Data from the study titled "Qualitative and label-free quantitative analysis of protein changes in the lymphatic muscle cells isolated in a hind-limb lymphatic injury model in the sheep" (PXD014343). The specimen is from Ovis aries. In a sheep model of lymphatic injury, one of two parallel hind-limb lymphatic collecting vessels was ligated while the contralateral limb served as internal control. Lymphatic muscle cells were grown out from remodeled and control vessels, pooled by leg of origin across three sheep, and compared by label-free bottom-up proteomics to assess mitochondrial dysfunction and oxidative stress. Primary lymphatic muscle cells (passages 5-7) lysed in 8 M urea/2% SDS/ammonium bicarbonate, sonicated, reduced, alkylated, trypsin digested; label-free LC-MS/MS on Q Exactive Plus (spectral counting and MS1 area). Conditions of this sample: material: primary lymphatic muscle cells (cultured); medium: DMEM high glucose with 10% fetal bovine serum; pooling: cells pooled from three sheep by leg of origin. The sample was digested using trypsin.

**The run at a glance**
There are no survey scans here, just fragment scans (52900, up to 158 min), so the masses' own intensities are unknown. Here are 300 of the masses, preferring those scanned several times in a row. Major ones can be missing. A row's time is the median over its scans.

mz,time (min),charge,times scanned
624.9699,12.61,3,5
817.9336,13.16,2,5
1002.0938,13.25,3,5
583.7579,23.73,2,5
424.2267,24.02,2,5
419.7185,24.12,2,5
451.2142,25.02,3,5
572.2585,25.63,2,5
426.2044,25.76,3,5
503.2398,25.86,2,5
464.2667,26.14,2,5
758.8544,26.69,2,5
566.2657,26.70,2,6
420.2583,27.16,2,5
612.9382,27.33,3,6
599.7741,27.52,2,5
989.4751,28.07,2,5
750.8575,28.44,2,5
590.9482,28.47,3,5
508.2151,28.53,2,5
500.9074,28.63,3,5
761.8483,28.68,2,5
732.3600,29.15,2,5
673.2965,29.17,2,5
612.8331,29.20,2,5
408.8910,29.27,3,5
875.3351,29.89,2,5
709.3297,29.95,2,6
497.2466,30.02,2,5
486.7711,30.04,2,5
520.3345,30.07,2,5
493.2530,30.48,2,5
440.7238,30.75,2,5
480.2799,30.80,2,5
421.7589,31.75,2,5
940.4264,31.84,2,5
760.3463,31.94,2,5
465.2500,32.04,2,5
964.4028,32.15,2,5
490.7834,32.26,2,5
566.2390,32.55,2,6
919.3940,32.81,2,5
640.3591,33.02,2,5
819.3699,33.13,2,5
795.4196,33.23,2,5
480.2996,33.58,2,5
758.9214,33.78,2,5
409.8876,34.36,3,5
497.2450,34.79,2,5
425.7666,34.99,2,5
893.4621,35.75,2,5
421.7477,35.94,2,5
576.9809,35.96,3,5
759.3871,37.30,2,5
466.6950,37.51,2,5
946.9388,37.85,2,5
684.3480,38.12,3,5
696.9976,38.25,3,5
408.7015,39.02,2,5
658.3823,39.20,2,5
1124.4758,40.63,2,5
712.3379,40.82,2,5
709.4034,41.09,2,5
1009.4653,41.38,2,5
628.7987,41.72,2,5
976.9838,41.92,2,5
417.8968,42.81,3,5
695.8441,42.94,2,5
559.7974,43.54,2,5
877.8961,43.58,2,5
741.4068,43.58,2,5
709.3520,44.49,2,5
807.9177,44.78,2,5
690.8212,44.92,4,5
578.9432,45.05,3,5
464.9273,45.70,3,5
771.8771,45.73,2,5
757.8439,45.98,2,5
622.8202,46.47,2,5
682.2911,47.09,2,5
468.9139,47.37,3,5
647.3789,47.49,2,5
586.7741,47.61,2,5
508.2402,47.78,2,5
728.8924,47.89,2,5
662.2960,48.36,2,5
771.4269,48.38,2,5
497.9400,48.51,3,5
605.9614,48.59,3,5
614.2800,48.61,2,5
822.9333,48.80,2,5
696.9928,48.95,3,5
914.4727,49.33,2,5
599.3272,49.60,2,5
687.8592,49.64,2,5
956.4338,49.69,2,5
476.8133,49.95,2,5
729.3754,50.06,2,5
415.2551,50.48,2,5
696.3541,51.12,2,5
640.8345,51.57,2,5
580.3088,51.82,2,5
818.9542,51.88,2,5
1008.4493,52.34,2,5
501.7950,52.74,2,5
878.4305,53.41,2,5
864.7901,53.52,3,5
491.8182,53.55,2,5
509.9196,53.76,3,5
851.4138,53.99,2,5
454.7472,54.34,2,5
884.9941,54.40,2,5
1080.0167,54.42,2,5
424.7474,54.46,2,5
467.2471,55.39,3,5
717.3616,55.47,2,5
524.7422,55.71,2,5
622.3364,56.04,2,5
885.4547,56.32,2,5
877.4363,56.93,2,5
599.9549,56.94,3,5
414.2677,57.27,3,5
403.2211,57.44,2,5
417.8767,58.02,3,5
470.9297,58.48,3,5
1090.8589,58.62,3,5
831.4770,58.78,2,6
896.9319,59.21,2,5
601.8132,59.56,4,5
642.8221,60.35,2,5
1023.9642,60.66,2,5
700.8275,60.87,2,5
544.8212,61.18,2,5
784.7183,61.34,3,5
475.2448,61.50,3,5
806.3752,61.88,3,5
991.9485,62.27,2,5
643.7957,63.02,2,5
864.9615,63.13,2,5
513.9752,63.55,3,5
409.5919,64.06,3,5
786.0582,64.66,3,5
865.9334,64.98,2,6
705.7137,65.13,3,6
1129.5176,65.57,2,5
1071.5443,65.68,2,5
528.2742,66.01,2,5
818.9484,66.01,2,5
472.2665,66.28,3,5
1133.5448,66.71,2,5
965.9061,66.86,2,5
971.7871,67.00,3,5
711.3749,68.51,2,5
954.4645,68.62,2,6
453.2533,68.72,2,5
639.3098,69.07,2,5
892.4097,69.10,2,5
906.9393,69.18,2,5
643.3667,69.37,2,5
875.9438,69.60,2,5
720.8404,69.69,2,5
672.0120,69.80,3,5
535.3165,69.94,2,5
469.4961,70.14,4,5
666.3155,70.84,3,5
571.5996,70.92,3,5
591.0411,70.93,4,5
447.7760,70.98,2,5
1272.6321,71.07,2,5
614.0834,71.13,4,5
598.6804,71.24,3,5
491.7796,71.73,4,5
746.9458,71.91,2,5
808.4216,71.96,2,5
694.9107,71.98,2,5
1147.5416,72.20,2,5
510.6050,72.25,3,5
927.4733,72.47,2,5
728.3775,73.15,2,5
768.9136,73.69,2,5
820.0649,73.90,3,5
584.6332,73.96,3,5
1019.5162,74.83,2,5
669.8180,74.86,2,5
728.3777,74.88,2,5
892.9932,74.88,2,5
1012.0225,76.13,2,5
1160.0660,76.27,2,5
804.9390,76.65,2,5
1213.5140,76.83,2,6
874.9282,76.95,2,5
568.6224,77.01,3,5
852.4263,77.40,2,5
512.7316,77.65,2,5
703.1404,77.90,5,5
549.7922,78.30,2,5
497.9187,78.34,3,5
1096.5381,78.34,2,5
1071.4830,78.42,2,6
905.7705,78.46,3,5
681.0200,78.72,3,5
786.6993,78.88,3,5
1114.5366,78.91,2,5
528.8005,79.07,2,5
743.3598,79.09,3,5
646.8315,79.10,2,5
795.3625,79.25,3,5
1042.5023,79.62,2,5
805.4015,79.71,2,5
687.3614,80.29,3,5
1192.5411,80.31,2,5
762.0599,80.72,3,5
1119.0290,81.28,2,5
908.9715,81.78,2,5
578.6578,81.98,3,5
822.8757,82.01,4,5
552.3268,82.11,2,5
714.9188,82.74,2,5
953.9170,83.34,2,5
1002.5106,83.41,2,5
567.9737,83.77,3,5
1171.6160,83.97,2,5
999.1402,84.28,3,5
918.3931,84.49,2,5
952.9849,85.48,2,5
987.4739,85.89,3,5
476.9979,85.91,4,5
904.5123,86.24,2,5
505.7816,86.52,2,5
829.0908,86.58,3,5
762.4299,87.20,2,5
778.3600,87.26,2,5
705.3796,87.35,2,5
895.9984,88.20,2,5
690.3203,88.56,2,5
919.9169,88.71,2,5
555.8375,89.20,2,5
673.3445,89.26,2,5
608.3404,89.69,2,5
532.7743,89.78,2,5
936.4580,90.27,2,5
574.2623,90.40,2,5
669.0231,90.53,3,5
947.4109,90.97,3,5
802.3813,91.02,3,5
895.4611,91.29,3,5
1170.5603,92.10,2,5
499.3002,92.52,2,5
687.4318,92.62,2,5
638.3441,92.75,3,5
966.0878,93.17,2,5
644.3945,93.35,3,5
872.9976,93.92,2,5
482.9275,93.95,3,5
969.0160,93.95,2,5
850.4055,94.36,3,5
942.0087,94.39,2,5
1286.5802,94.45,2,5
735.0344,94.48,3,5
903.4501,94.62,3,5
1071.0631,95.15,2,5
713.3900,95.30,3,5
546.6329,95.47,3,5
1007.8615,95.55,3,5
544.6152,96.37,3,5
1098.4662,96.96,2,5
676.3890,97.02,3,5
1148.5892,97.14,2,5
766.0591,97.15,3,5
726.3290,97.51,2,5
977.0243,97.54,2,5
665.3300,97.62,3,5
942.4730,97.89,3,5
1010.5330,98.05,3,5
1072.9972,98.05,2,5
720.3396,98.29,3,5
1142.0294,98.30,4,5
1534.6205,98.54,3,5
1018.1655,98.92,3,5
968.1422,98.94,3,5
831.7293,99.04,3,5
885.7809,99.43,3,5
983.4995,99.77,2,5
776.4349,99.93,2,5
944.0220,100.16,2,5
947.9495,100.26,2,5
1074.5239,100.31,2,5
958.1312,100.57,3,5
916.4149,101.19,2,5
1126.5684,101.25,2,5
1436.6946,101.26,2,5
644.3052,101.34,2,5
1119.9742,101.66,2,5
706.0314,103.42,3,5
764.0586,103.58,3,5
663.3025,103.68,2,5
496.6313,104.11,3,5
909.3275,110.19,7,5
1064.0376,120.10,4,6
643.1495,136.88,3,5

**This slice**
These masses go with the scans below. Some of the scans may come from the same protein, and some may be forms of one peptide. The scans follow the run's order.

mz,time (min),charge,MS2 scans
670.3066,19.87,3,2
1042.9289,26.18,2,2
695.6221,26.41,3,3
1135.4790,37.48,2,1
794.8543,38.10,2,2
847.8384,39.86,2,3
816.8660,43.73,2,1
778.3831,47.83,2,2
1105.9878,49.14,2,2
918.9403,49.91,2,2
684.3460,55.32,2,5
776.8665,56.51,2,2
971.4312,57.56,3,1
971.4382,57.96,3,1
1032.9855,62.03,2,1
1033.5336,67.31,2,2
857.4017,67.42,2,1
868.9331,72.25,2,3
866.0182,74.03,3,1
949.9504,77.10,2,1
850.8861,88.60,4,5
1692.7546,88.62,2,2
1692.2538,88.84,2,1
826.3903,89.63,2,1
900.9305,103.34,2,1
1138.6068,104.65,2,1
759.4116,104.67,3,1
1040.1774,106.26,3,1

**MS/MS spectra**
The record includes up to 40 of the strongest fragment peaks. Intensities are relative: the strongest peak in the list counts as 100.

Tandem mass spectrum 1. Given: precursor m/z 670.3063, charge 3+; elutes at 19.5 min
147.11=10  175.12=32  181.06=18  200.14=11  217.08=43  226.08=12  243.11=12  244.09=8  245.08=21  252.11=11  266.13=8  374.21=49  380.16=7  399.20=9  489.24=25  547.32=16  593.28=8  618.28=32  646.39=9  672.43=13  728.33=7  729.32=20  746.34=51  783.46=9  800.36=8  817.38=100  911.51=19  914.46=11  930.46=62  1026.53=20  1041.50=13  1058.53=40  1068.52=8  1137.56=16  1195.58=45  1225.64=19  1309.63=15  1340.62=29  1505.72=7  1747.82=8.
Matched peaks: 175.12 -> y1 +R | 374.21 -> y3 +AQ | 489.24 -> y4 +D | 618.28 -> y5 +E | 746.34 -> y6 +Q | 817.38 -> y7 +A | 930.46 -> y8 +L | 1058.53 -> y9 +Q | 1195.58 -> y10 +H | 1309.63 -> y11 +N | 245.08 -> b2 +DE | 728.33 -> y6-18 | 729.32 -> y6-17 | 800.36 -> y7-17 | 1041.50 -> y9-17 | 1505.72 -> y13-17 | 1747.82 -> y15-17 | 217.08 -> a2 | 226.08 -> EN-18 internal | 243.11 -> NQ internal | 244.09 -> EN internal | 252.11 -> NH internal | 266.13 -> HQ internal
Assignment: DENQNVNHQLAQEDAQR (99%)
From: Annexin A7 (ANXA7, A0AC11CAN2)

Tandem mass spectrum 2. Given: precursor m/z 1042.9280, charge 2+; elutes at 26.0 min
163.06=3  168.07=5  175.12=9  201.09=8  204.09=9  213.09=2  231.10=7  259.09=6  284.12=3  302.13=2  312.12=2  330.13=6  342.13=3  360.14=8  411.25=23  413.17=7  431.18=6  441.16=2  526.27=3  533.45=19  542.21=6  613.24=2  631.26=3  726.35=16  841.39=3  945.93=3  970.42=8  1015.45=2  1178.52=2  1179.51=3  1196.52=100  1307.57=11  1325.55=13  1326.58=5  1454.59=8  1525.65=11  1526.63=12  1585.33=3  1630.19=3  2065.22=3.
Matched peaks: 175.12 -> y1 +R | 411.25 -> y3 +HV | 526.27 -> y4 +D | 726.35 -> y6 +AE | 841.39 -> y7 +D | 970.42 -> y8 +E | 1196.52 -> y10 +PE | 1325.55 -> y11 +E | 1454.59 -> y12 +E | 1525.65 -> y13 +A | 201.09 -> b2 +AE | 302.13 -> b3 +T | 431.18 -> b4 +E | 631.26 -> b6 +EA | 1178.52 -> y10-18 | 1179.51 -> y10-17 | 1307.57 -> y11-18 | 284.12 -> b3-18 | 413.17 -> b4-18 | 542.21 -> b5-18 | 613.24 -> b6-18 | 213.09 -> ET-18 internal | 231.10 -> ET internal | 259.09 -> EE internal | 312.12 -> EEA-18 internal | 330.13 -> EEA internal | 342.13 -> ETE-18 internal | 360.14 -> ETE internal
Assignment: AETEEAEEPEEDAEDHVR (99%)
From: Microtubule associated protein 1B (MAP1B, A0AC11CHJ8)

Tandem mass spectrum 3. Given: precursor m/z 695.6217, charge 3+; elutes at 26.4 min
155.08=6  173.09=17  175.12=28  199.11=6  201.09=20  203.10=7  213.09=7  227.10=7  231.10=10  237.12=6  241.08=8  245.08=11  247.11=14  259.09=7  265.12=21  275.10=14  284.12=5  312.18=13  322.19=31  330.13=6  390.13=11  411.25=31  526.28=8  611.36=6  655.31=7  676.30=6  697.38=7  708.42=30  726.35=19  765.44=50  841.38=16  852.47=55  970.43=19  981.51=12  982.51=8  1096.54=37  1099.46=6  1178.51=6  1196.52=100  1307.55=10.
Same neutral mass as scan 2, in a different charge state and at about the same time. Recurring here: that scan's b2, y1, y3, y4, y6, y7, y8 and y10.
Matched peaks: 175.12 -> y1 +R | 411.25 -> y3 +HV | 526.28 -> y4 +D | 655.31 -> y5 +E | 726.35 -> y6 +A | 841.38 -> y7 +D | 970.43 -> y8 +E | 1099.46 -> y9 +E | 1196.52 -> y10 +P | 201.09 -> b2 +AE | 1178.51 -> y10-18 | 1307.55 -> y11-18 | 284.12 -> b3-18 | 173.09 -> a2 | 199.11 -> EP-28 internal | 203.10 -> ET-28 internal | 213.09 -> ET-18 internal | 227.10 -> EP internal | 231.10 -> ET internal | 241.08 -> EE-18 internal | 245.08 -> ED internal | 259.09 -> EE internal | 330.13 -> EEA internal
Assignment: AETEEAEEPEEDAEDHVR (99%)
From: Microtubule associated protein 1B (MAP1B, A0AC11CHJ8)

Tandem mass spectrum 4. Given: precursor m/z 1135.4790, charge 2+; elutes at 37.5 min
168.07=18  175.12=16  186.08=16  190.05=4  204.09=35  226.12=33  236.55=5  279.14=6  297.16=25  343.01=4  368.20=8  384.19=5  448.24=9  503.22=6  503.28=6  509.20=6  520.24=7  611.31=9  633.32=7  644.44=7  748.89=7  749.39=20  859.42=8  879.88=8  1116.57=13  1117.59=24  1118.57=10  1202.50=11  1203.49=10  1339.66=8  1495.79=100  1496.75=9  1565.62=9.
Matched peaks: 448.24 -> y4 | 611.31 -> y5 +Y | 1202.50 -> y10 | 1565.62 -> y13 +AYE | 297.16 -> b3 +APQ | 368.20 -> b4 +A | 279.14 -> b3-18
Assignment: APQASSYAYETSDQC(+57.02)YTAEK (90%)
From: Microtubule associated protein 1B (MAP1B, A0AC11CHJ8)

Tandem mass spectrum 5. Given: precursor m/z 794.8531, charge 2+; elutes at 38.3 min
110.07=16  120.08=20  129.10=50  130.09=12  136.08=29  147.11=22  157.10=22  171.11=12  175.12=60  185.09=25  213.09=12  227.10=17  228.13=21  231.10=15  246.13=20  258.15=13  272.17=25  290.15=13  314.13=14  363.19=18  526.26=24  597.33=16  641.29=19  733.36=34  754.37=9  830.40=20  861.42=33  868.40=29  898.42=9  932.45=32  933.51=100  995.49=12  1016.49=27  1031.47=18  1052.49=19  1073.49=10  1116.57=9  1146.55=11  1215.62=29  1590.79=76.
Matched peaks: 147.11 -> y1 +K | 363.19 -> y3 +SE | 1146.55 -> y10 | 185.09 -> b2 +SP | 314.13 -> b3 +E | 129.10 -> y1-18 | 130.09 -> y1-17 | 258.15 -> y2-18 | 157.10 -> a2 | 136.08 -> imm(Y)
Assignment: SPEESGYAYEISEK (90%)
From: Microtubule associated protein 1B (MAP1B, A0AC11CHJ8)

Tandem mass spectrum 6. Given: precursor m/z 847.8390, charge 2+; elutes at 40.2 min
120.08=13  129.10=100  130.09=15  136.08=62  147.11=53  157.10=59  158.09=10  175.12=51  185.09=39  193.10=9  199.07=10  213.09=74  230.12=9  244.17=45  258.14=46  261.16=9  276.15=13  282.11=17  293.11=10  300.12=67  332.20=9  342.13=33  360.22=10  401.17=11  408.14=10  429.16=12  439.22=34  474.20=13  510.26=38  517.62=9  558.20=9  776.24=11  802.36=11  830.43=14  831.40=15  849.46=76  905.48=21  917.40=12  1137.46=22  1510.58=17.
Matched peaks: 147.11 -> y1 +K | 276.15 -> y2 +E | 439.22 -> y3 +Y | 510.26 -> y4 +A | 802.36 -> y6 +YE | 917.40 -> y7 +D | 1137.46 -> y9 +GY | 1510.58 -> y12 +DEE | 185.09 -> b2 +SP | 300.12 -> b3 +D | 429.16 -> b4 +E | 558.20 -> b5 +E | 129.10 -> y1-18 | 130.09 -> y1-17 | 258.14 -> y2-18 | 282.11 -> b3-18 | 157.10 -> a2 | 401.17 -> a4 | 213.09 -> PD internal | 293.11 -> YE internal | 342.13 -> PDE internal | 136.08 -> imm(Y)
Assignment: SPDEEGYDYEAYEK (99%)
From: Microtubule associated protein 1B (MAP1B, A0AC11CHJ8)

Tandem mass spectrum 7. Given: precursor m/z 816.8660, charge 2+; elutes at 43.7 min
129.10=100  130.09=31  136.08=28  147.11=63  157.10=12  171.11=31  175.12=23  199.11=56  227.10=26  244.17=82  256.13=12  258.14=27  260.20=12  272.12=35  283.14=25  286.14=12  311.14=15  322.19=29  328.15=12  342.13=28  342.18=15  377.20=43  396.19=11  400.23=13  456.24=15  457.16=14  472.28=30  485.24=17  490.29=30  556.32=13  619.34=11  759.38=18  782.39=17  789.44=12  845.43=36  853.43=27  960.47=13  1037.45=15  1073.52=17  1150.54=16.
Matched peaks: 147.11 -> y1 +K | 377.20 -> y3 +TE | 490.29 -> y4 +I | 782.39 -> y6 +YE | 853.43 -> y7 +A | 1073.52 -> y9 +GY | 199.11 -> b2 +TP | 328.15 -> b3 +E | 129.10 -> y1-18 | 130.09 -> y1-17 | 258.14 -> y2-18 | 472.28 -> y4-18 | 171.11 -> a2 | 227.10 -> PE internal | 342.13 -> PED internal | 457.16 -> PEDD internal | 136.08 -> imm(Y)
Assignment: TPEDDGYAYEITEK selected as M+2 (99%)
From: Microtubule associated protein 1B (MAP1B, A0AC11CHJ8)

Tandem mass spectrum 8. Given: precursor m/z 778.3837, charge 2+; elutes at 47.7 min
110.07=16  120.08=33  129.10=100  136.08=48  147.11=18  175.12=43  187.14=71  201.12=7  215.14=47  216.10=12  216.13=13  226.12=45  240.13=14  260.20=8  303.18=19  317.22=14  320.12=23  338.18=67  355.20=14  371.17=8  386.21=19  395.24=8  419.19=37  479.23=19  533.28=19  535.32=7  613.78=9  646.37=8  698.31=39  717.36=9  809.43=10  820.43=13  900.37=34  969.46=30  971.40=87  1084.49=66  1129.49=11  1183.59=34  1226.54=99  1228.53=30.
Matched peaks: 175.12 -> y1 +R | 338.18 -> y2 +Y | 698.31 -> y6 | 900.37 -> y8 +SD | 971.40 -> y9 +A | 1084.49 -> y10 +I | 215.14 -> b2 +TL | 355.20 -> b4-18 | 187.14 -> a2 | 201.12 -> TV internal | 136.08 -> imm(Y)
Assignment: TLGTVIASDTSGDYR (99%)
From: Annexin A7 (ANXA7, A0AC11CAN2)

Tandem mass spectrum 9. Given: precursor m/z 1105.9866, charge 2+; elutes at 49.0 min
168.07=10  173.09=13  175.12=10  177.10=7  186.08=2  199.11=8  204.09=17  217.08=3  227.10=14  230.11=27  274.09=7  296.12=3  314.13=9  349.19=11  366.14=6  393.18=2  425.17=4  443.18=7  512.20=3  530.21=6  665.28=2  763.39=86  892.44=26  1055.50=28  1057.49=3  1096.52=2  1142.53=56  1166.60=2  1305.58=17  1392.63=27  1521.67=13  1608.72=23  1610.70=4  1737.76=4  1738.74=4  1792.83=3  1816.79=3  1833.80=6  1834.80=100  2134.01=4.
Matched peaks: 175.12 -> y1 +R | 763.39 -> y7 | 892.44 -> y8 +E | 1055.50 -> y9 +Y | 1142.53 -> y10 +S | 1392.63 -> y12 +SY | 1521.67 -> y13 +E | 1737.76 -> y15 +ES | 1834.80 -> y16 +P | 173.09 -> b2 +TA | 230.11 -> b3 +G | 199.11 -> PE-28 internal | 217.08 -> ES internal | 227.10 -> PE internal | 296.12 -> PES-18 internal | 314.13 -> PES internal | 443.18 -> PESE internal | 530.21 -> PESES internal
Assignment: TAGFPESESYSYEPSTTTTR (99%)
From: Microtubule associated protein 1B (MAP1B, A0AC11CHJ8)

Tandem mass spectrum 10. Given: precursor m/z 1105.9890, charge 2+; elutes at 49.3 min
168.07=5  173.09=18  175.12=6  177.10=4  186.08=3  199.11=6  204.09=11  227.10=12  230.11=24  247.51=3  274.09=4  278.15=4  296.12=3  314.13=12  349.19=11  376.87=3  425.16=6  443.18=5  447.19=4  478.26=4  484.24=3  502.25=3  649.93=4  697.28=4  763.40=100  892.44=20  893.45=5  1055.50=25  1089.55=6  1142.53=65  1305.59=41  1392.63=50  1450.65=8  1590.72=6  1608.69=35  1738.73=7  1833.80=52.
The same precursor as scan 9 and at about the same time. Shared peaks include that scan's b2, b3, y1, y7, y8, y9, y10 and y12.
Matched peaks: 175.12 -> y1 +R | 478.26 -> y4 +TTT | 763.40 -> y7 +PST | 892.44 -> y8 +E | 1055.50 -> y9 +Y | 1142.53 -> y10 +S | 1305.59 -> y11 +Y | 1392.63 -> y12 +S | 1608.69 -> y14 +SE | 173.09 -> b2 +TA | 230.11 -> b3 +G | 199.11 -> PE-28 internal | 227.10 -> PE internal | 296.12 -> PES-18 internal | 314.13 -> PES internal | 443.18 -> PESE internal
Assignment: TAGFPESESYSYEPSTTTTR (99%)
From: Microtubule associated protein 1B (MAP1B, A0AC11CHJ8)

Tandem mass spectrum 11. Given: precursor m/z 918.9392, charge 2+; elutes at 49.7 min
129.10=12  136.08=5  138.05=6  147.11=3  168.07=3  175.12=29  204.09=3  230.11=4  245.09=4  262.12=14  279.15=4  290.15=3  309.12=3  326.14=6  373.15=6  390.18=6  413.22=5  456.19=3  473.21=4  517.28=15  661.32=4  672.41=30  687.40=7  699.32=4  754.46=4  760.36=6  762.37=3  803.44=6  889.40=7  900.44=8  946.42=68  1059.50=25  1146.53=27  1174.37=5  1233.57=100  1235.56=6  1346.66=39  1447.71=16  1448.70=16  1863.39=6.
Matched peaks: 175.12 -> y1 +R | 290.15 -> y2 +D | 517.28 -> y5 +GGI | 760.36 -> y7 +NE | 889.40 -> y8 +E | 946.42 -> y9 +G | 1059.50 -> y10 +I | 1146.53 -> y11 +S | 1233.57 -> y12 +S | 1346.66 -> y13 +L | 1447.71 -> y14 +T | 262.12 -> b2 +FN | 390.18 -> b3 +Q | 245.09 -> b2-17 | 373.15 -> b3-17 | 473.21 -> b4-18 | 230.11 -> QT internal
Assignment: FNQTLSSIGENEGGIDR (99%)
From: 1,4-alpha-glucan-branching enzyme (JEQ12_001273, A0A836APQ4)

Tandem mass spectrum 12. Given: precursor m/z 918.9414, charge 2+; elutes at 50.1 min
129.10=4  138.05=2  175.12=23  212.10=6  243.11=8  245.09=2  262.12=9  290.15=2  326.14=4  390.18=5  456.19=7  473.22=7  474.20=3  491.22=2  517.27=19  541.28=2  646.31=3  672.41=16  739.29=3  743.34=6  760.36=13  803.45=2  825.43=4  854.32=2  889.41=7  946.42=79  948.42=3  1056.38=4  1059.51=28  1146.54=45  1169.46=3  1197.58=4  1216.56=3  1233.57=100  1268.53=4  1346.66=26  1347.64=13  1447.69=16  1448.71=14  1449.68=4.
The same precursor as scan 11 and at about the same time. Shared peaks include that scan's y7, y8, y9, y10, y11, y12, y13 and y14.
Matched peaks: 175.12 -> y1 +R | 290.15 -> y2 +D | 517.27 -> y5 +GGI | 646.31 -> y6 +E | 760.36 -> y7 +N | 889.41 -> y8 +E | 946.42 -> y9 +G | 1059.51 -> y10 +I | 1146.54 -> y11 +S | 1233.57 -> y12 +S | 1346.66 -> y13 +L | 1447.69 -> y14 +T | 262.12 -> b2 +FN | 390.18 -> b3 +Q | 491.22 -> b4 +T | 743.34 -> y7-17 | 245.09 -> b2-17 | 473.22 -> b4-18 | 474.20 -> b4-17 | 243.11 -> NQ internal
Assignment: FNQTLSSIGENEGGIDR (99%)
From: 1,4-alpha-glucan-branching enzyme (JEQ12_001273, A0A836APQ4)

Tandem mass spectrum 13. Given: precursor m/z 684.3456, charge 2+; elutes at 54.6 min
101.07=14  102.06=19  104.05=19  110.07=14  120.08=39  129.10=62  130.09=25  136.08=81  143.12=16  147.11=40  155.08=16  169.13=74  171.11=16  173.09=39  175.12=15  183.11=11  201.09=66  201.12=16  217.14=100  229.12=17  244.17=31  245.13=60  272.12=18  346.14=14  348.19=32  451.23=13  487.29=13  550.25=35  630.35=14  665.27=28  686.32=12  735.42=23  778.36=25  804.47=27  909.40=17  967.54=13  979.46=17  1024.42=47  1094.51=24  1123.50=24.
Matched peaks: 147.11 -> y1 +K | 244.17 -> y2 +P | 487.29 -> y5 +TAA | 804.47 -> y8 +GFL | 201.09 -> b2 +AE | 272.12 -> b3 +A | 129.10 -> y1-18 | 130.09 -> y1-17 | 173.09 -> a2 | 102.06 -> imm(E) | 120.08 -> imm(F) | 136.08 -> imm(Y)
Assignment: AEAEYGFLTAAPK (99%)
From: Microtubule associated protein 1B (MAP1B, A0AC11CHJ8)

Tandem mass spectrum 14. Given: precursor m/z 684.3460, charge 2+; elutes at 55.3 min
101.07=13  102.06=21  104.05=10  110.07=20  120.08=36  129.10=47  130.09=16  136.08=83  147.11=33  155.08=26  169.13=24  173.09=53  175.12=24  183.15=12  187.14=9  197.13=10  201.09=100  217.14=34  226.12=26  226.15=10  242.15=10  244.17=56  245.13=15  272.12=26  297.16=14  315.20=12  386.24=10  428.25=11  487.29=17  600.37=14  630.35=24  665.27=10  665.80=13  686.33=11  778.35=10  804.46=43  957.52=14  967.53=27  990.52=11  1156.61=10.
The same precursor as scan 13. Shared peaks include scan 13's b2, b3, y1, y2, y5 and y8.
Matched peaks: 147.11 -> y1 +K | 244.17 -> y2 +P | 315.20 -> y3 +A | 386.24 -> y4 +A | 487.29 -> y5 +T | 600.37 -> y6 +L | 804.46 -> y8 +GF | 967.53 -> y9 +Y | 201.09 -> b2 +AE | 272.12 -> b3 +A | 129.10 -> y1-18 | 130.09 -> y1-17 | 226.15 -> y2-18 | 173.09 -> a2 | 102.06 -> imm(E) | 120.08 -> imm(F) | 136.08 -> imm(Y)
Assignment: AEAEYGFLTAAPK (99%)
From: Microtubule associated protein 1B (MAP1B, A0AC11CHJ8)

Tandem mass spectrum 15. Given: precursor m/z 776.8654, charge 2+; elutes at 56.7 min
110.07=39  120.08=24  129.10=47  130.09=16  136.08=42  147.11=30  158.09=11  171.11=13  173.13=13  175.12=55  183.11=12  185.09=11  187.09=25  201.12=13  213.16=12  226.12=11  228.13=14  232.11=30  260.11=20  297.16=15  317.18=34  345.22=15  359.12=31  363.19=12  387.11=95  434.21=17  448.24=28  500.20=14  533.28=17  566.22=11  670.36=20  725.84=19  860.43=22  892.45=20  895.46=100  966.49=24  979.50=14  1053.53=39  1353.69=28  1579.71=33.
Matched peaks: 147.11 -> y1 +K | 363.19 -> y3 +SE | 670.36 -> y6 +AHV | 895.46 -> y8 +PQ | 448.24 -> y8(2+) | 966.49 -> y9 +A | 1053.53 -> y10 +S | 387.11 -> b3 +C(+39.99)GW | 500.20 -> b4 +L | 129.10 -> y1-18 | 130.09 -> y1-17 | 359.12 -> a3 | 173.13 -> LS-28 internal | 183.11 -> LS-18 internal | 201.12 -> LS internal | 226.12 -> PQ internal | 297.16 -> APQ internal | 434.21 -> PQAH internal | 533.28 -> PQAHV internal | 110.07 -> imm(H)
Assignment: C(+39.99)GWLSAPQAHVSEK (70%)
From: 1,4-alpha-glucan-branching enzyme (JEQ12_001273, A0A836APQ4), if the peptide is right

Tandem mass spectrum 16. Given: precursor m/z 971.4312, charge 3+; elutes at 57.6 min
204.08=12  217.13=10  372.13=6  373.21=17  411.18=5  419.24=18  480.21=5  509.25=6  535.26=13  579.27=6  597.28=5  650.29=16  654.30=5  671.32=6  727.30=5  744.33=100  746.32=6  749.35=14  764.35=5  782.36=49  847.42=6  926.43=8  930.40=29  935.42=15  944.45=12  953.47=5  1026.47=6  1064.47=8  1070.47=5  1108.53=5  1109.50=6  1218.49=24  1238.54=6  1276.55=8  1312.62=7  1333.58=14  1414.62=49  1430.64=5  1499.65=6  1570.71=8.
Matched peaks: 373.21 -> y3 +PEK | 744.33 -> y6 +PC(+57.02)N | 930.40 -> y7 +W | 1218.49 -> y9 +C(+57.02)Q | 1414.62 -> y11 +PV | 411.18 -> b3 +C(+57.02)LH | 597.28 -> b5 +SV | 654.30 -> b6 +G | 782.36 -> b7 +Q | 1026.47 -> b9 +PF | 1312.62 -> b12 +TGQ | 727.30 -> y6-17 | 650.29 -> y10-18(2+) | 935.42 -> y16-17(2+) | 480.21 -> b4-18 | 579.27 -> b5-18 | 764.35 -> b7-18 | 1109.50 -> b10-18 | 372.13 -> PC(+57.02)N internal
Assignment: C(+57.02)LHSVGQPFTGQGEPVC(+57.02)QWPC(+57.02)NPEK (90%)
From: Phosphoenolpyruvate carboxykinase 2, mitochondrial (PCK2, A0AC11BEV0)

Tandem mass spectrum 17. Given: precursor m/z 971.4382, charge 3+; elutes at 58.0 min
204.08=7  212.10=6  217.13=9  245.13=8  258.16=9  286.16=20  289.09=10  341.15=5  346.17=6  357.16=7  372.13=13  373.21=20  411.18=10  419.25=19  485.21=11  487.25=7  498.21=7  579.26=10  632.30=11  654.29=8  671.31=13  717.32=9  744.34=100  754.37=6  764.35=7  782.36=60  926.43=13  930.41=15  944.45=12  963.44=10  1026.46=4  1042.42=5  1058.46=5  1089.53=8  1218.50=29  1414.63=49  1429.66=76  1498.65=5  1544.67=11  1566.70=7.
Same precursor as scan 16 and at about the same time. The peaks in common include scan 16's b3, b6, b7, y3, y6, y7, y9 and y11.
Matched peaks: 373.21 -> y3 +PEK | 487.25 -> y4 +N | 744.34 -> y6 +PC(+57.02) | 930.41 -> y7 +W | 1058.46 -> y8 +Q | 1218.50 -> y9 +C(+57.02) | 1414.63 -> y11 +PV | 411.18 -> b3 +C(+57.02)LH | 498.21 -> b4 +S | 654.29 -> b6 +VG | 782.36 -> b7 +Q | 1498.65 -> b14 | 579.26 -> b5-18 | 764.35 -> b7-18 | 754.37 -> a7 | 212.10 -> NP internal | 217.13 -> PF-28 internal | 245.13 -> PF internal | 289.09 -> C(+57.02)Q internal | 341.15 -> NPE internal | 346.17 -> PFT internal | 357.16 -> PVC(+57.02) internal | 372.13 -> PC(+57.02)N internal | 485.21 -> PVC(+57.02)Q internal
Assignment: C(+57.02)LHSVGQPFTGQGEPVC(+57.02)QWPC(+57.02)NPEK (90%)
From: Phosphoenolpyruvate carboxykinase 2, mitochondrial (PCK2, A0AC11BEV0)

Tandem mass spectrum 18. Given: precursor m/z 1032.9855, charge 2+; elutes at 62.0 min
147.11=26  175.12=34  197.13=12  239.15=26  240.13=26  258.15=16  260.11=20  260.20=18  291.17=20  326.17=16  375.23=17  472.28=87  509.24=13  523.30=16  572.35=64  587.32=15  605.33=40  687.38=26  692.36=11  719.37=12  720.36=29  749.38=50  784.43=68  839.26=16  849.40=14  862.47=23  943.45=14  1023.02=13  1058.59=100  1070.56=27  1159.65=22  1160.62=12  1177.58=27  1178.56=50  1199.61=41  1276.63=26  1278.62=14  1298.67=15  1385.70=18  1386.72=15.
Matched peaks: 147.11 -> y1 +K | 472.28 -> y4 +PVE | 692.36 -> y6 +GY | 749.38 -> y7 +G | 862.47 -> y8 +I | 1058.59 -> y10 +PV | 1159.65 -> y11 +T | 260.11 -> b2 +MQ | 258.15 -> y2-18 | 326.17 -> PVE internal | 587.32 -> PVIGGY internal
Assignment: MQC(+57.02)EEN(+0.98)LTPVIGGYPVEK (80%); MQC(+57.02)EENLTPVIGGYPVEK selected as M+1 (10%)
From: Cartilage associated protein (CRTAP, A0AC11CNY2)

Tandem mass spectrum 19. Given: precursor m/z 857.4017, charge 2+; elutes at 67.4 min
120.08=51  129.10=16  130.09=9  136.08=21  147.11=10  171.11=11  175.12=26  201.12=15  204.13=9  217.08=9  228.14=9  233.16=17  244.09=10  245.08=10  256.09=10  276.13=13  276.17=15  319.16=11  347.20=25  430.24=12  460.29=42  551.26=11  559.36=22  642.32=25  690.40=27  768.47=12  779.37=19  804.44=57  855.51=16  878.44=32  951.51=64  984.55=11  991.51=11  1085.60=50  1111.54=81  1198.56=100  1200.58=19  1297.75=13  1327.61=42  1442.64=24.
Matched peaks: 175.12 -> y1 +R | 276.17 -> y2 +T | 347.20 -> y3 +A | 460.29 -> y4 +L | 559.36 -> y5 +V | 690.40 -> y6 +M | 804.44 -> y7 +N | 951.51 -> y8 +F | 1111.54 -> y9 +C(+57.02) | 1198.56 -> y10 +S | 1327.61 -> y11 +E | 1442.64 -> y12 +D | 171.11 -> b2 +LG | 217.08 -> TD internal | 245.08 -> DE internal
Assignment: LGTDESC(+57.02)FNMVLATR (99%)
From: Annexin A7 (ANXA7, A0AC11CAN2)

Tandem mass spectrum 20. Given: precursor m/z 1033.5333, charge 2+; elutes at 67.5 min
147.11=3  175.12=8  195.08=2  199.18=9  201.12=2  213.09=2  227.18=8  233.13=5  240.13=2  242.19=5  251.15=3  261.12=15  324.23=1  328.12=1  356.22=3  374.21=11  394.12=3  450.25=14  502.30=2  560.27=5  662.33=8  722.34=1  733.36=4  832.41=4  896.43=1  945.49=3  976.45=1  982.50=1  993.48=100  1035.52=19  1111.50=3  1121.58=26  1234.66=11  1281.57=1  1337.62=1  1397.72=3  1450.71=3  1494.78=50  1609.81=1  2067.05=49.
Matched peaks: 175.12 -> y1 +R | 450.25 -> y3 +FQ | 662.33 -> y5 +PD | 733.36 -> y6 +A | 896.43 -> y7 +Y | 993.48 -> y8 +P | 1121.58 -> y9 +K | 1234.66 -> y10 +L | 1397.72 -> y11 +Y | 1494.78 -> y12 +P | 1609.81 -> y13 +D | 227.18 -> b2 +LL | 356.22 -> b3 +E | 832.41 -> b7 | 945.49 -> b8 +L | 976.45 -> y8-17 | 199.18 -> a2 | 213.09 -> DP internal | 233.13 -> PY-28 internal | 242.19 -> LK internal | 261.12 -> PY internal | 374.21 -> PYL internal | 502.30 -> PYLK internal
Assignment: LLETDPYLKPYAPDFQR (99%)
From: 1,4-alpha-glucan-branching enzyme (JEQ12_001273, A0A836APQ4)

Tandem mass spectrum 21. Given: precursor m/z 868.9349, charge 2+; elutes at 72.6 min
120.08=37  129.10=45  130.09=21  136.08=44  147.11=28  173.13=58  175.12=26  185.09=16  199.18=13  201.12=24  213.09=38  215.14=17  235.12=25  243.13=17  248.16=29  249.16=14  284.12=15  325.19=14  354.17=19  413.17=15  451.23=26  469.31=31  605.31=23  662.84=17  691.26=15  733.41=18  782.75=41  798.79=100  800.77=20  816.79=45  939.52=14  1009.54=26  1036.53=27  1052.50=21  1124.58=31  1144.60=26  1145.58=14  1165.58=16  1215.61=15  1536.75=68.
Matched peaks: 147.11 -> y1 +K | 248.16 -> y2 +T | 605.31 -> y5 +DLE | 733.41 -> y6 +K | 1124.58 -> y9 +DYI | 662.84 -> y11(2+) +AE | 1536.75 -> y13 +PD | 201.12 -> b2 +SL | 129.10 -> y1-18 | 130.09 -> y1-17 | 173.13 -> a2 | 284.12 -> PDA internal | 413.17 -> PDAE internal | 136.08 -> imm(Y)
Assignment: SLPDAEDYIKDLETK (99%)
From: Cartilage associated protein (CRTAP, A0AC11CNY2)

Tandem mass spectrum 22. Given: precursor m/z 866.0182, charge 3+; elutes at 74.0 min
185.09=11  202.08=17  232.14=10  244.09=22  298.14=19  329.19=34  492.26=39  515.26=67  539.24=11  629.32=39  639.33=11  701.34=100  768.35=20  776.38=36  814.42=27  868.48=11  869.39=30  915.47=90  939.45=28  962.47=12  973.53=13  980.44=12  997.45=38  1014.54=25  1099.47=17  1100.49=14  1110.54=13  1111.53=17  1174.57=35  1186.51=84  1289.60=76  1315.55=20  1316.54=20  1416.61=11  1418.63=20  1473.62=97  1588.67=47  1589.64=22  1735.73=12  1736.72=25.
Matched peaks: 329.19 -> y3 +GPR | 492.26 -> y4 +Y | 629.32 -> y5 +H | 776.38 -> y6 +F | 939.45 -> y7 +Y | 1186.51 -> y9 +SC(+57.02) | 1315.55 -> y10 +E | 1416.61 -> y11 +T | 1473.62 -> y12 +G | 1735.73 -> y14 +FD | 202.08 -> b2 +NS
Assignment: NSEDGLNMFDGTESC(+57.02)YFHYGPR (99%)
From: 1,4-alpha-glucan-branching enzyme (JEQ12_001273, A0A836APQ4)

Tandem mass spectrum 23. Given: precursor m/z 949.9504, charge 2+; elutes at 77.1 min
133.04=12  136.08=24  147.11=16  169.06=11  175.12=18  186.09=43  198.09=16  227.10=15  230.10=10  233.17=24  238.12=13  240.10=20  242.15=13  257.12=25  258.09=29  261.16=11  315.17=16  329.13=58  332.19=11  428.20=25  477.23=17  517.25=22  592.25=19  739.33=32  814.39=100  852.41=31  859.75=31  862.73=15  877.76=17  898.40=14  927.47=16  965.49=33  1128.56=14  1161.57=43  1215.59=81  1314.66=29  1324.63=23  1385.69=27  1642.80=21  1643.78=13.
Matched peaks: 147.11 -> y1 +K | 477.23 -> y4 +QSD | 739.33 -> y6 +FD | 852.41 -> y7 +L | 965.49 -> y8 +L | 1128.56 -> y9 +Y | 1215.59 -> y10 +S | 1314.66 -> y11 +V | 1385.69 -> y12 +A | 1642.80 -> y14 +PC(+57.02) | 186.09 -> b2 +NA | 257.12 -> b3 +A | 169.06 -> b2-17 | 240.10 -> b3-17 | 230.10 -> PC(+57.02)-28 internal | 233.17 -> LF-28 internal | 258.09 -> PC(+57.02) internal | 261.16 -> LF internal | 329.13 -> APC(+57.02) internal | 428.20 -> PC(+57.02)AV internal | 133.04 -> imm(C(cam)) | 136.08 -> imm(Y)
Assignment: NAAPC(+57.02)AVSYLLFDQSDK (99%)
From: Cartilage associated protein (CRTAP, A0AC11CNY2)

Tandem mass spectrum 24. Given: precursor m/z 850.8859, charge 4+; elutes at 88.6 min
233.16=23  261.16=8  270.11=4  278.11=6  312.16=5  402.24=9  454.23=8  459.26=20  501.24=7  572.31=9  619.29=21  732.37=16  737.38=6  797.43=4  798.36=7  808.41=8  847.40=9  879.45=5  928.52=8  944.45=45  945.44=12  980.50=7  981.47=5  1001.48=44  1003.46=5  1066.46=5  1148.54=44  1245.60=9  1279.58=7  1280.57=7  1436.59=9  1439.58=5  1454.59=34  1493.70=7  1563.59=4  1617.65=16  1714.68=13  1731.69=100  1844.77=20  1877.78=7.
Matched peaks: 402.24 -> y4 | 459.26 -> y5 +G | 619.29 -> y6 +C(+57.02) | 732.37 -> y7 +I | 847.40 -> y8 +D | 944.45 -> y9 +P | 1001.48 -> y10 +G | 501.24 -> y10(2+) | 1148.54 -> y11 +F | 1279.58 -> y12 +M | 261.16 -> b2 +LF | 233.16 -> a2 | 270.11 -> GPD internal | 278.11 -> YN internal | 454.23 -> PAGLD internal
Assignment: LFPAGLDQTDM(+15.99)HGDSEYNIMFGPDIC(+57.02)GPGTK selected as M+1 (65%); LFP(+15.99)AGLDQTDMHGDSEYNIMFGPDIC(+57.02)GPGTK selected as M+1 (15%)
From: Calreticulin (JEQ12_016251, A0A6P7E595), if the peptide is right

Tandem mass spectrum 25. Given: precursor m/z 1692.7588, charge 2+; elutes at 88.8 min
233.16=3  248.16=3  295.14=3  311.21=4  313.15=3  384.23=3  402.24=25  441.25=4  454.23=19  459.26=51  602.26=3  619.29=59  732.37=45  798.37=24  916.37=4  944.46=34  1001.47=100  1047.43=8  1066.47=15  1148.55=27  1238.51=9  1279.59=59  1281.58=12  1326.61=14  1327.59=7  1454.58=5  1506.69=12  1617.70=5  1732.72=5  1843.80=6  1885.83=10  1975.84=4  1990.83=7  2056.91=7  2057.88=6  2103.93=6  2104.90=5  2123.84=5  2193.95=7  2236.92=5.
Matched peaks: 248.16 -> y2 +TK | 402.24 -> y4 +PG | 459.26 -> y5 +G | 619.29 -> y6 +C(+57.02) | 732.37 -> y7 +I | 944.46 -> y9 +PD | 1001.47 -> y10 +G | 1148.55 -> y11 +F | 1279.59 -> y12 +M | 1506.69 -> y14 +NI | 1885.83 -> y17 +SEY | 2057.88 -> y19 +GD | 1326.61 -> b12 | 2104.90 -> b19 | 384.23 -> y4-18 | 441.25 -> y5-18 | 602.26 -> y6-17 | 233.16 -> a2 | 313.15 -> GPGT internal | 454.23 -> PAGLD internal
Assignment: LFPAGLDQTDMHGDSEYNIMFGPDIC(+57.02)GPGTK selected as M+1 (90%)
From: Calreticulin (JEQ12_016251, A0A6P7E595)

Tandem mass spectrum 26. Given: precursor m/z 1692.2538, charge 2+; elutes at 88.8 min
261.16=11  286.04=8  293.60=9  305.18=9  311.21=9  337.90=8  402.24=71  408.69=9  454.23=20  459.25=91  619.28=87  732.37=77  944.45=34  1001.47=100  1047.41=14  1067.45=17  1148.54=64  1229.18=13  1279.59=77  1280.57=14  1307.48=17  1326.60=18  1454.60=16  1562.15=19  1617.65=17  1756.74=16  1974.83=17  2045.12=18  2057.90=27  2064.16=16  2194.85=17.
Matched peaks: 305.18 -> y3 +GTK | 402.24 -> y4 +P | 459.25 -> y5 +G | 619.28 -> y6 +C(+57.02) | 732.37 -> y7 +I | 944.45 -> y9 +PD | 1001.47 -> y10 +G | 1148.54 -> y11 +F | 1279.59 -> y12 +M | 2057.90 -> y19 | 1562.15 -> y29(2+) | 261.16 -> b2 +LF | 1326.60 -> b12 | 1974.83 -> b18-17 | 1454.60 -> b26-17(2+) | 454.23 -> PAGLD internal
Assignment: LFPAGLDQTDMHGDSEYNIMFGPDIC(+57.02)GPGTK (90%)
From: Calreticulin (JEQ12_016251, A0A6P7E595)

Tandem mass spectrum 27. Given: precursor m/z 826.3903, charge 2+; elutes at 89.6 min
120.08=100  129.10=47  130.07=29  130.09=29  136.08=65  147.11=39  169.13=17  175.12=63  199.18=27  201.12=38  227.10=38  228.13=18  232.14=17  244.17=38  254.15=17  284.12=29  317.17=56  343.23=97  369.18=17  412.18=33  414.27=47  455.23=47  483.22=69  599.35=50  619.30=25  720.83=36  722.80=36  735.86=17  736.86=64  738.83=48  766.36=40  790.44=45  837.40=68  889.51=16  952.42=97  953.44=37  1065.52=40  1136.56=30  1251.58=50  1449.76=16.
Matched peaks: 175.12 -> y1 +R | 232.14 -> y2 +G | 619.30 -> y5 +C(+57.02)QV | 766.36 -> y6 +F | 837.40 -> y7 +A | 952.42 -> y8 +D | 1065.52 -> y9 +L | 1136.56 -> y10 +A | 1251.58 -> y11 +D | 738.83 -> y13-17(2+) | 254.15 -> b3-18 | 244.17 -> a3 | 120.08 -> imm(F)
Assignment: GTLEDALDAFC(+57.02)QVGR (99%)
From: Solute carrier family 35 member F6 (SLC35F6, A0AC11D3B4)

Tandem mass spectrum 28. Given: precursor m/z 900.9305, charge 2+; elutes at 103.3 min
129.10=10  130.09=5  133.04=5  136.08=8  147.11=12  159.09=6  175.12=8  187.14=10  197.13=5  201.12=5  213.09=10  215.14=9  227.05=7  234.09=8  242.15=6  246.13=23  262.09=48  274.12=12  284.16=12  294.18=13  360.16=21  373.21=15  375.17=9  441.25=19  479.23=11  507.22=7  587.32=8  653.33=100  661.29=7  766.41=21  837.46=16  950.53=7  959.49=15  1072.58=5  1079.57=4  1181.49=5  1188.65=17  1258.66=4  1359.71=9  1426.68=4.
Matched peaks: 147.11 -> y1 +K | 294.18 -> y2 +F | 441.25 -> y3 +F | 653.33 -> y5 +PD | 766.41 -> y6 +L | 837.46 -> y7 +A | 950.53 -> y8 +L | 1079.57 -> y9 +E | 1426.68 -> y12 +TDM | 262.09 -> b2 +TC(+57.02) | 375.17 -> b3 +I | 129.10 -> y1-18 | 130.09 -> y1-17 | 234.09 -> a2 | 187.14 -> IT-28 internal | 197.13 -> IT-18 internal | 213.09 -> PD internal | 215.14 -> IT internal | 246.13 -> C(+57.02)I-28 internal | 274.12 -> C(+57.02)I internal | 360.16 -> PDF internal | 507.22 -> PDFF internal | 133.04 -> imm(C(cam))
Assignment: TC(+57.02)ITDMELALPDFFK (99%)
From: Cartilage associated protein (CRTAP, A0AC11CNY2)

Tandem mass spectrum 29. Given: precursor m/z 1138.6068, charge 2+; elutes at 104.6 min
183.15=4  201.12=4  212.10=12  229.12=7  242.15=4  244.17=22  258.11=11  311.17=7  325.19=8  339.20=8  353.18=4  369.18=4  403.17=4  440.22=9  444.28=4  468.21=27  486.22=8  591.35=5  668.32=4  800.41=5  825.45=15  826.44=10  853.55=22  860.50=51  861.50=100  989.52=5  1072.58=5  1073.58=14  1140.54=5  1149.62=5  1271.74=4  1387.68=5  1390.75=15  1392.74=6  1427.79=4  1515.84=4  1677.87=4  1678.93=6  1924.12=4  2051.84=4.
Matched peaks: 244.17 -> y2 +PK | 444.28 -> y4 +SL | 591.35 -> y5 +F | 1149.62 -> y10 | 1390.75 -> y13 +GAI | 258.11 -> b3 +EGA | 486.22 -> b5 +LD | 353.18 -> b4-18 | 468.21 -> b5-18 | 668.32 -> b7-18 | 242.15 -> GAL internal
Assignment: EGALDLSSLGAIDTTQLFSLPK (90%)
From: Phosphoenolpyruvate carboxykinase 2, mitochondrial (PCK2, A0AC11BEV0)

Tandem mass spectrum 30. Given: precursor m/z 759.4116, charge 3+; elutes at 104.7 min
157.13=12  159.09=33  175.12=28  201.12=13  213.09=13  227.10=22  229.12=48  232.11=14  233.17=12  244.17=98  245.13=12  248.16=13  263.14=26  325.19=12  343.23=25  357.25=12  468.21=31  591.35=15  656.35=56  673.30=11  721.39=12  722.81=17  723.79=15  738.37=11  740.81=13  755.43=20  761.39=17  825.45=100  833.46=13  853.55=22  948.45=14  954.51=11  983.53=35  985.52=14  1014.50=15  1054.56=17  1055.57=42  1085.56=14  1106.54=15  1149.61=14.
The same neutral mass as scan 29, at another charge and at about the same time. Shared peaks include scan 29's y2, y5 and y10.
Matched peaks: 244.17 -> y2 +PK | 357.25 -> y3 +L | 591.35 -> y5 +FS | 1149.61 -> y10 | 1014.50 -> b11 | 468.21 -> b5-18
Assignment: EGALDLSSLGAIDTTQLFSLPK (60%)
From: Phosphoenolpyruvate carboxykinase 2, mitochondrial (PCK2, A0AC11BEV0), if the peptide is right

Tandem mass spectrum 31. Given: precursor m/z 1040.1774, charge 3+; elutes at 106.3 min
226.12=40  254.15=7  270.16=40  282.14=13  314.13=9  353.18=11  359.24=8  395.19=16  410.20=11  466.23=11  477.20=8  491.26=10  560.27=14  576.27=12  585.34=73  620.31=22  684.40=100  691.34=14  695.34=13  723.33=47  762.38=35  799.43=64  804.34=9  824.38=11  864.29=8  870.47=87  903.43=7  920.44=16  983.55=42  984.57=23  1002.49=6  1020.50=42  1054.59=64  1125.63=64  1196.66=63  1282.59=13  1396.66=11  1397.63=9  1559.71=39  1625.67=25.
Matched peaks: 359.24 -> y3 +LAR | 585.34 -> y5 +PE | 684.40 -> y6 +V | 799.43 -> y7 +D | 870.47 -> y8 +A | 983.55 -> y9 +L | 1054.59 -> y10 +A | 1125.63 -> y11 +A | 1196.66 -> y12 +A | 1002.49 -> y31(3+) | 282.14 -> b3 +(+42.01)-AAP | 353.18 -> b4 +A | 410.20 -> b5 +G | 254.15 -> a3 | 226.12 -> PAG internal | 395.19 -> PPAE internal | 466.23 -> PPAEA internal | 491.26 -> PAGPPA internal
Assignment: (+42.01)-AAPAGPPAEAAGTEC(+57.02)SEEALAAALADVPELAR (90%)
From: 1,4-alpha-glucan-branching enzyme (JEQ12_001273, A0A836APQ4)

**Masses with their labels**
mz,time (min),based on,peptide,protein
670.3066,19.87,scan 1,DENQNVNHQLAQEDAQR,ANXA7
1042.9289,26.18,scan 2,AETEEAEEPEEDAEDHVR,MAP1B
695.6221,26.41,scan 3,AETEEAEEPEEDAEDHVR,MAP1B
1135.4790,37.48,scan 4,APQASSYAYETSDQC(+57.02)YTAEK,MAP1B
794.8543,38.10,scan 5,SPEESGYAYEISEK,MAP1B
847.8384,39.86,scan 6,SPDEEGYDYEAYEK,MAP1B
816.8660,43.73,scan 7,TPEDDGYAYEITEK selected as M+2,MAP1B
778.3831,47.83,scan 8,TLGTVIASDTSGDYR,ANXA7
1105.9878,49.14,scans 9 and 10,TAGFPESESYSYEPSTTTTR,MAP1B
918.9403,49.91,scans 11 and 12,FNQTLSSIGENEGGIDR,"1,4-alpha-glucan-branching enzyme (A0A836APQ4)"
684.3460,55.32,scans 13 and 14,AEAEYGFLTAAPK,MAP1B
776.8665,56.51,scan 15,C(+39.99)GWLSAPQAHVSEK (uncertain),"1,4-alpha-glucan-branching enzyme (A0A836APQ4), if the peptide is right"
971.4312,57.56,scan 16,C(+57.02)LHSVGQPFTGQGEPVC(+57.02)QWPC(+57.02)NPEK,PCK2
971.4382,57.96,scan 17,C(+57.02)LHSVGQPFTGQGEPVC(+57.02)QWPC(+57.02)NPEK,PCK2
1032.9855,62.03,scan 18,MQC(+57.02)EEN(+0.98)LTPVIGGYPVEK (uncertain),CRTAP
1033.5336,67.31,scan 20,LLETDPYLKPYAPDFQR,"1,4-alpha-glucan-branching enzyme (A0A836APQ4)"
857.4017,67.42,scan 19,LGTDESC(+57.02)FNMVLATR,ANXA7
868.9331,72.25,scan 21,SLPDAEDYIKDLETK,CRTAP
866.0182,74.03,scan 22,NSEDGLNMFDGTESC(+57.02)YFHYGPR,"1,4-alpha-glucan-branching enzyme (A0A836APQ4)"
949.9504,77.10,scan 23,NAAPC(+57.02)AVSYLLFDQSDK,CRTAP
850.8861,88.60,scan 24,LFPAGLDQTDM(+15.99)HGDSEYNIMFGPDIC(+57.02)GPGTK selected as M+1 (uncertain),"Calreticulin (A0A6P7E595), if the peptide is right"
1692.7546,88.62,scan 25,LFPAGLDQTDMHGDSEYNIMFGPDIC(+57.02)GPGTK selected as M+1,Calreticulin (A0A6P7E595)
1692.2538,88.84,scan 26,LFPAGLDQTDMHGDSEYNIMFGPDIC(+57.02)GPGTK,Calreticulin (A0A6P7E595)
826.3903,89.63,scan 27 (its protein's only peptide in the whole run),GTLEDALDAFC(+57.02)QVGR,SLC35F6 (rests on one peptide)
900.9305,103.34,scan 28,TC(+57.02)ITDMELALPDFFK,CRTAP
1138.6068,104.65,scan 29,EGALDLSSLGAIDTTQLFSLPK,PCK2
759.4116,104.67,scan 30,EGALDLSSLGAIDTTQLFSLPK (uncertain),"PCK2, if the peptide is right"
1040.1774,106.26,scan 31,(+42.01)-AAPAGPPAEAAGTEC(+57.02)SEEALAAALADVPELAR,"1,4-alpha-glucan-branching enzyme (A0A836APQ4)"

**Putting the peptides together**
- Scans 1, 8 and 19: 3 peptides of Annexin A7 (ANXA7, A0AC11CAN2). These scans cover residues 332-348, 357-371 and 465-479 of its 488 residues.
- Scans 2, 3, 4, 5, 6, 7, 9, 10, 13 and 14: 7 peptides of Microtubule associated protein 1B (MAP1B, A0AC11CHJ8). These scans cover residues 943-960, 1055-1067, 1881-1894, 1932-1945, 1949-1962, 2014-2033 and 2051-2070 of its 2468 residues.
- Scans 11, 12, 20, 22 and 31: 4 peptides of 1,4-alpha-glucan-branching enzyme (JEQ12_001273, A0A836APQ4). These scans cover residues 2-50, 55-71 and 298-319 of its 713 residues. Scan 15 may belong here too.
- Scans 16, 17 and 29: 2 peptides of Phosphoenolpyruvate carboxykinase 2, mitochondrial (PCK2, A0AC11BEV0). These scans cover residues 210-234 and 582-603 of its 643 residues. Scan 30 may belong here too.
- Scans 18, 21, 23 and 28: 4 peptides of Cartilage associated protein (CRTAP, A0AC11CNY2). These scans cover residues 190-204, 224-238, 275-292 and 313-329 of its 465 residues.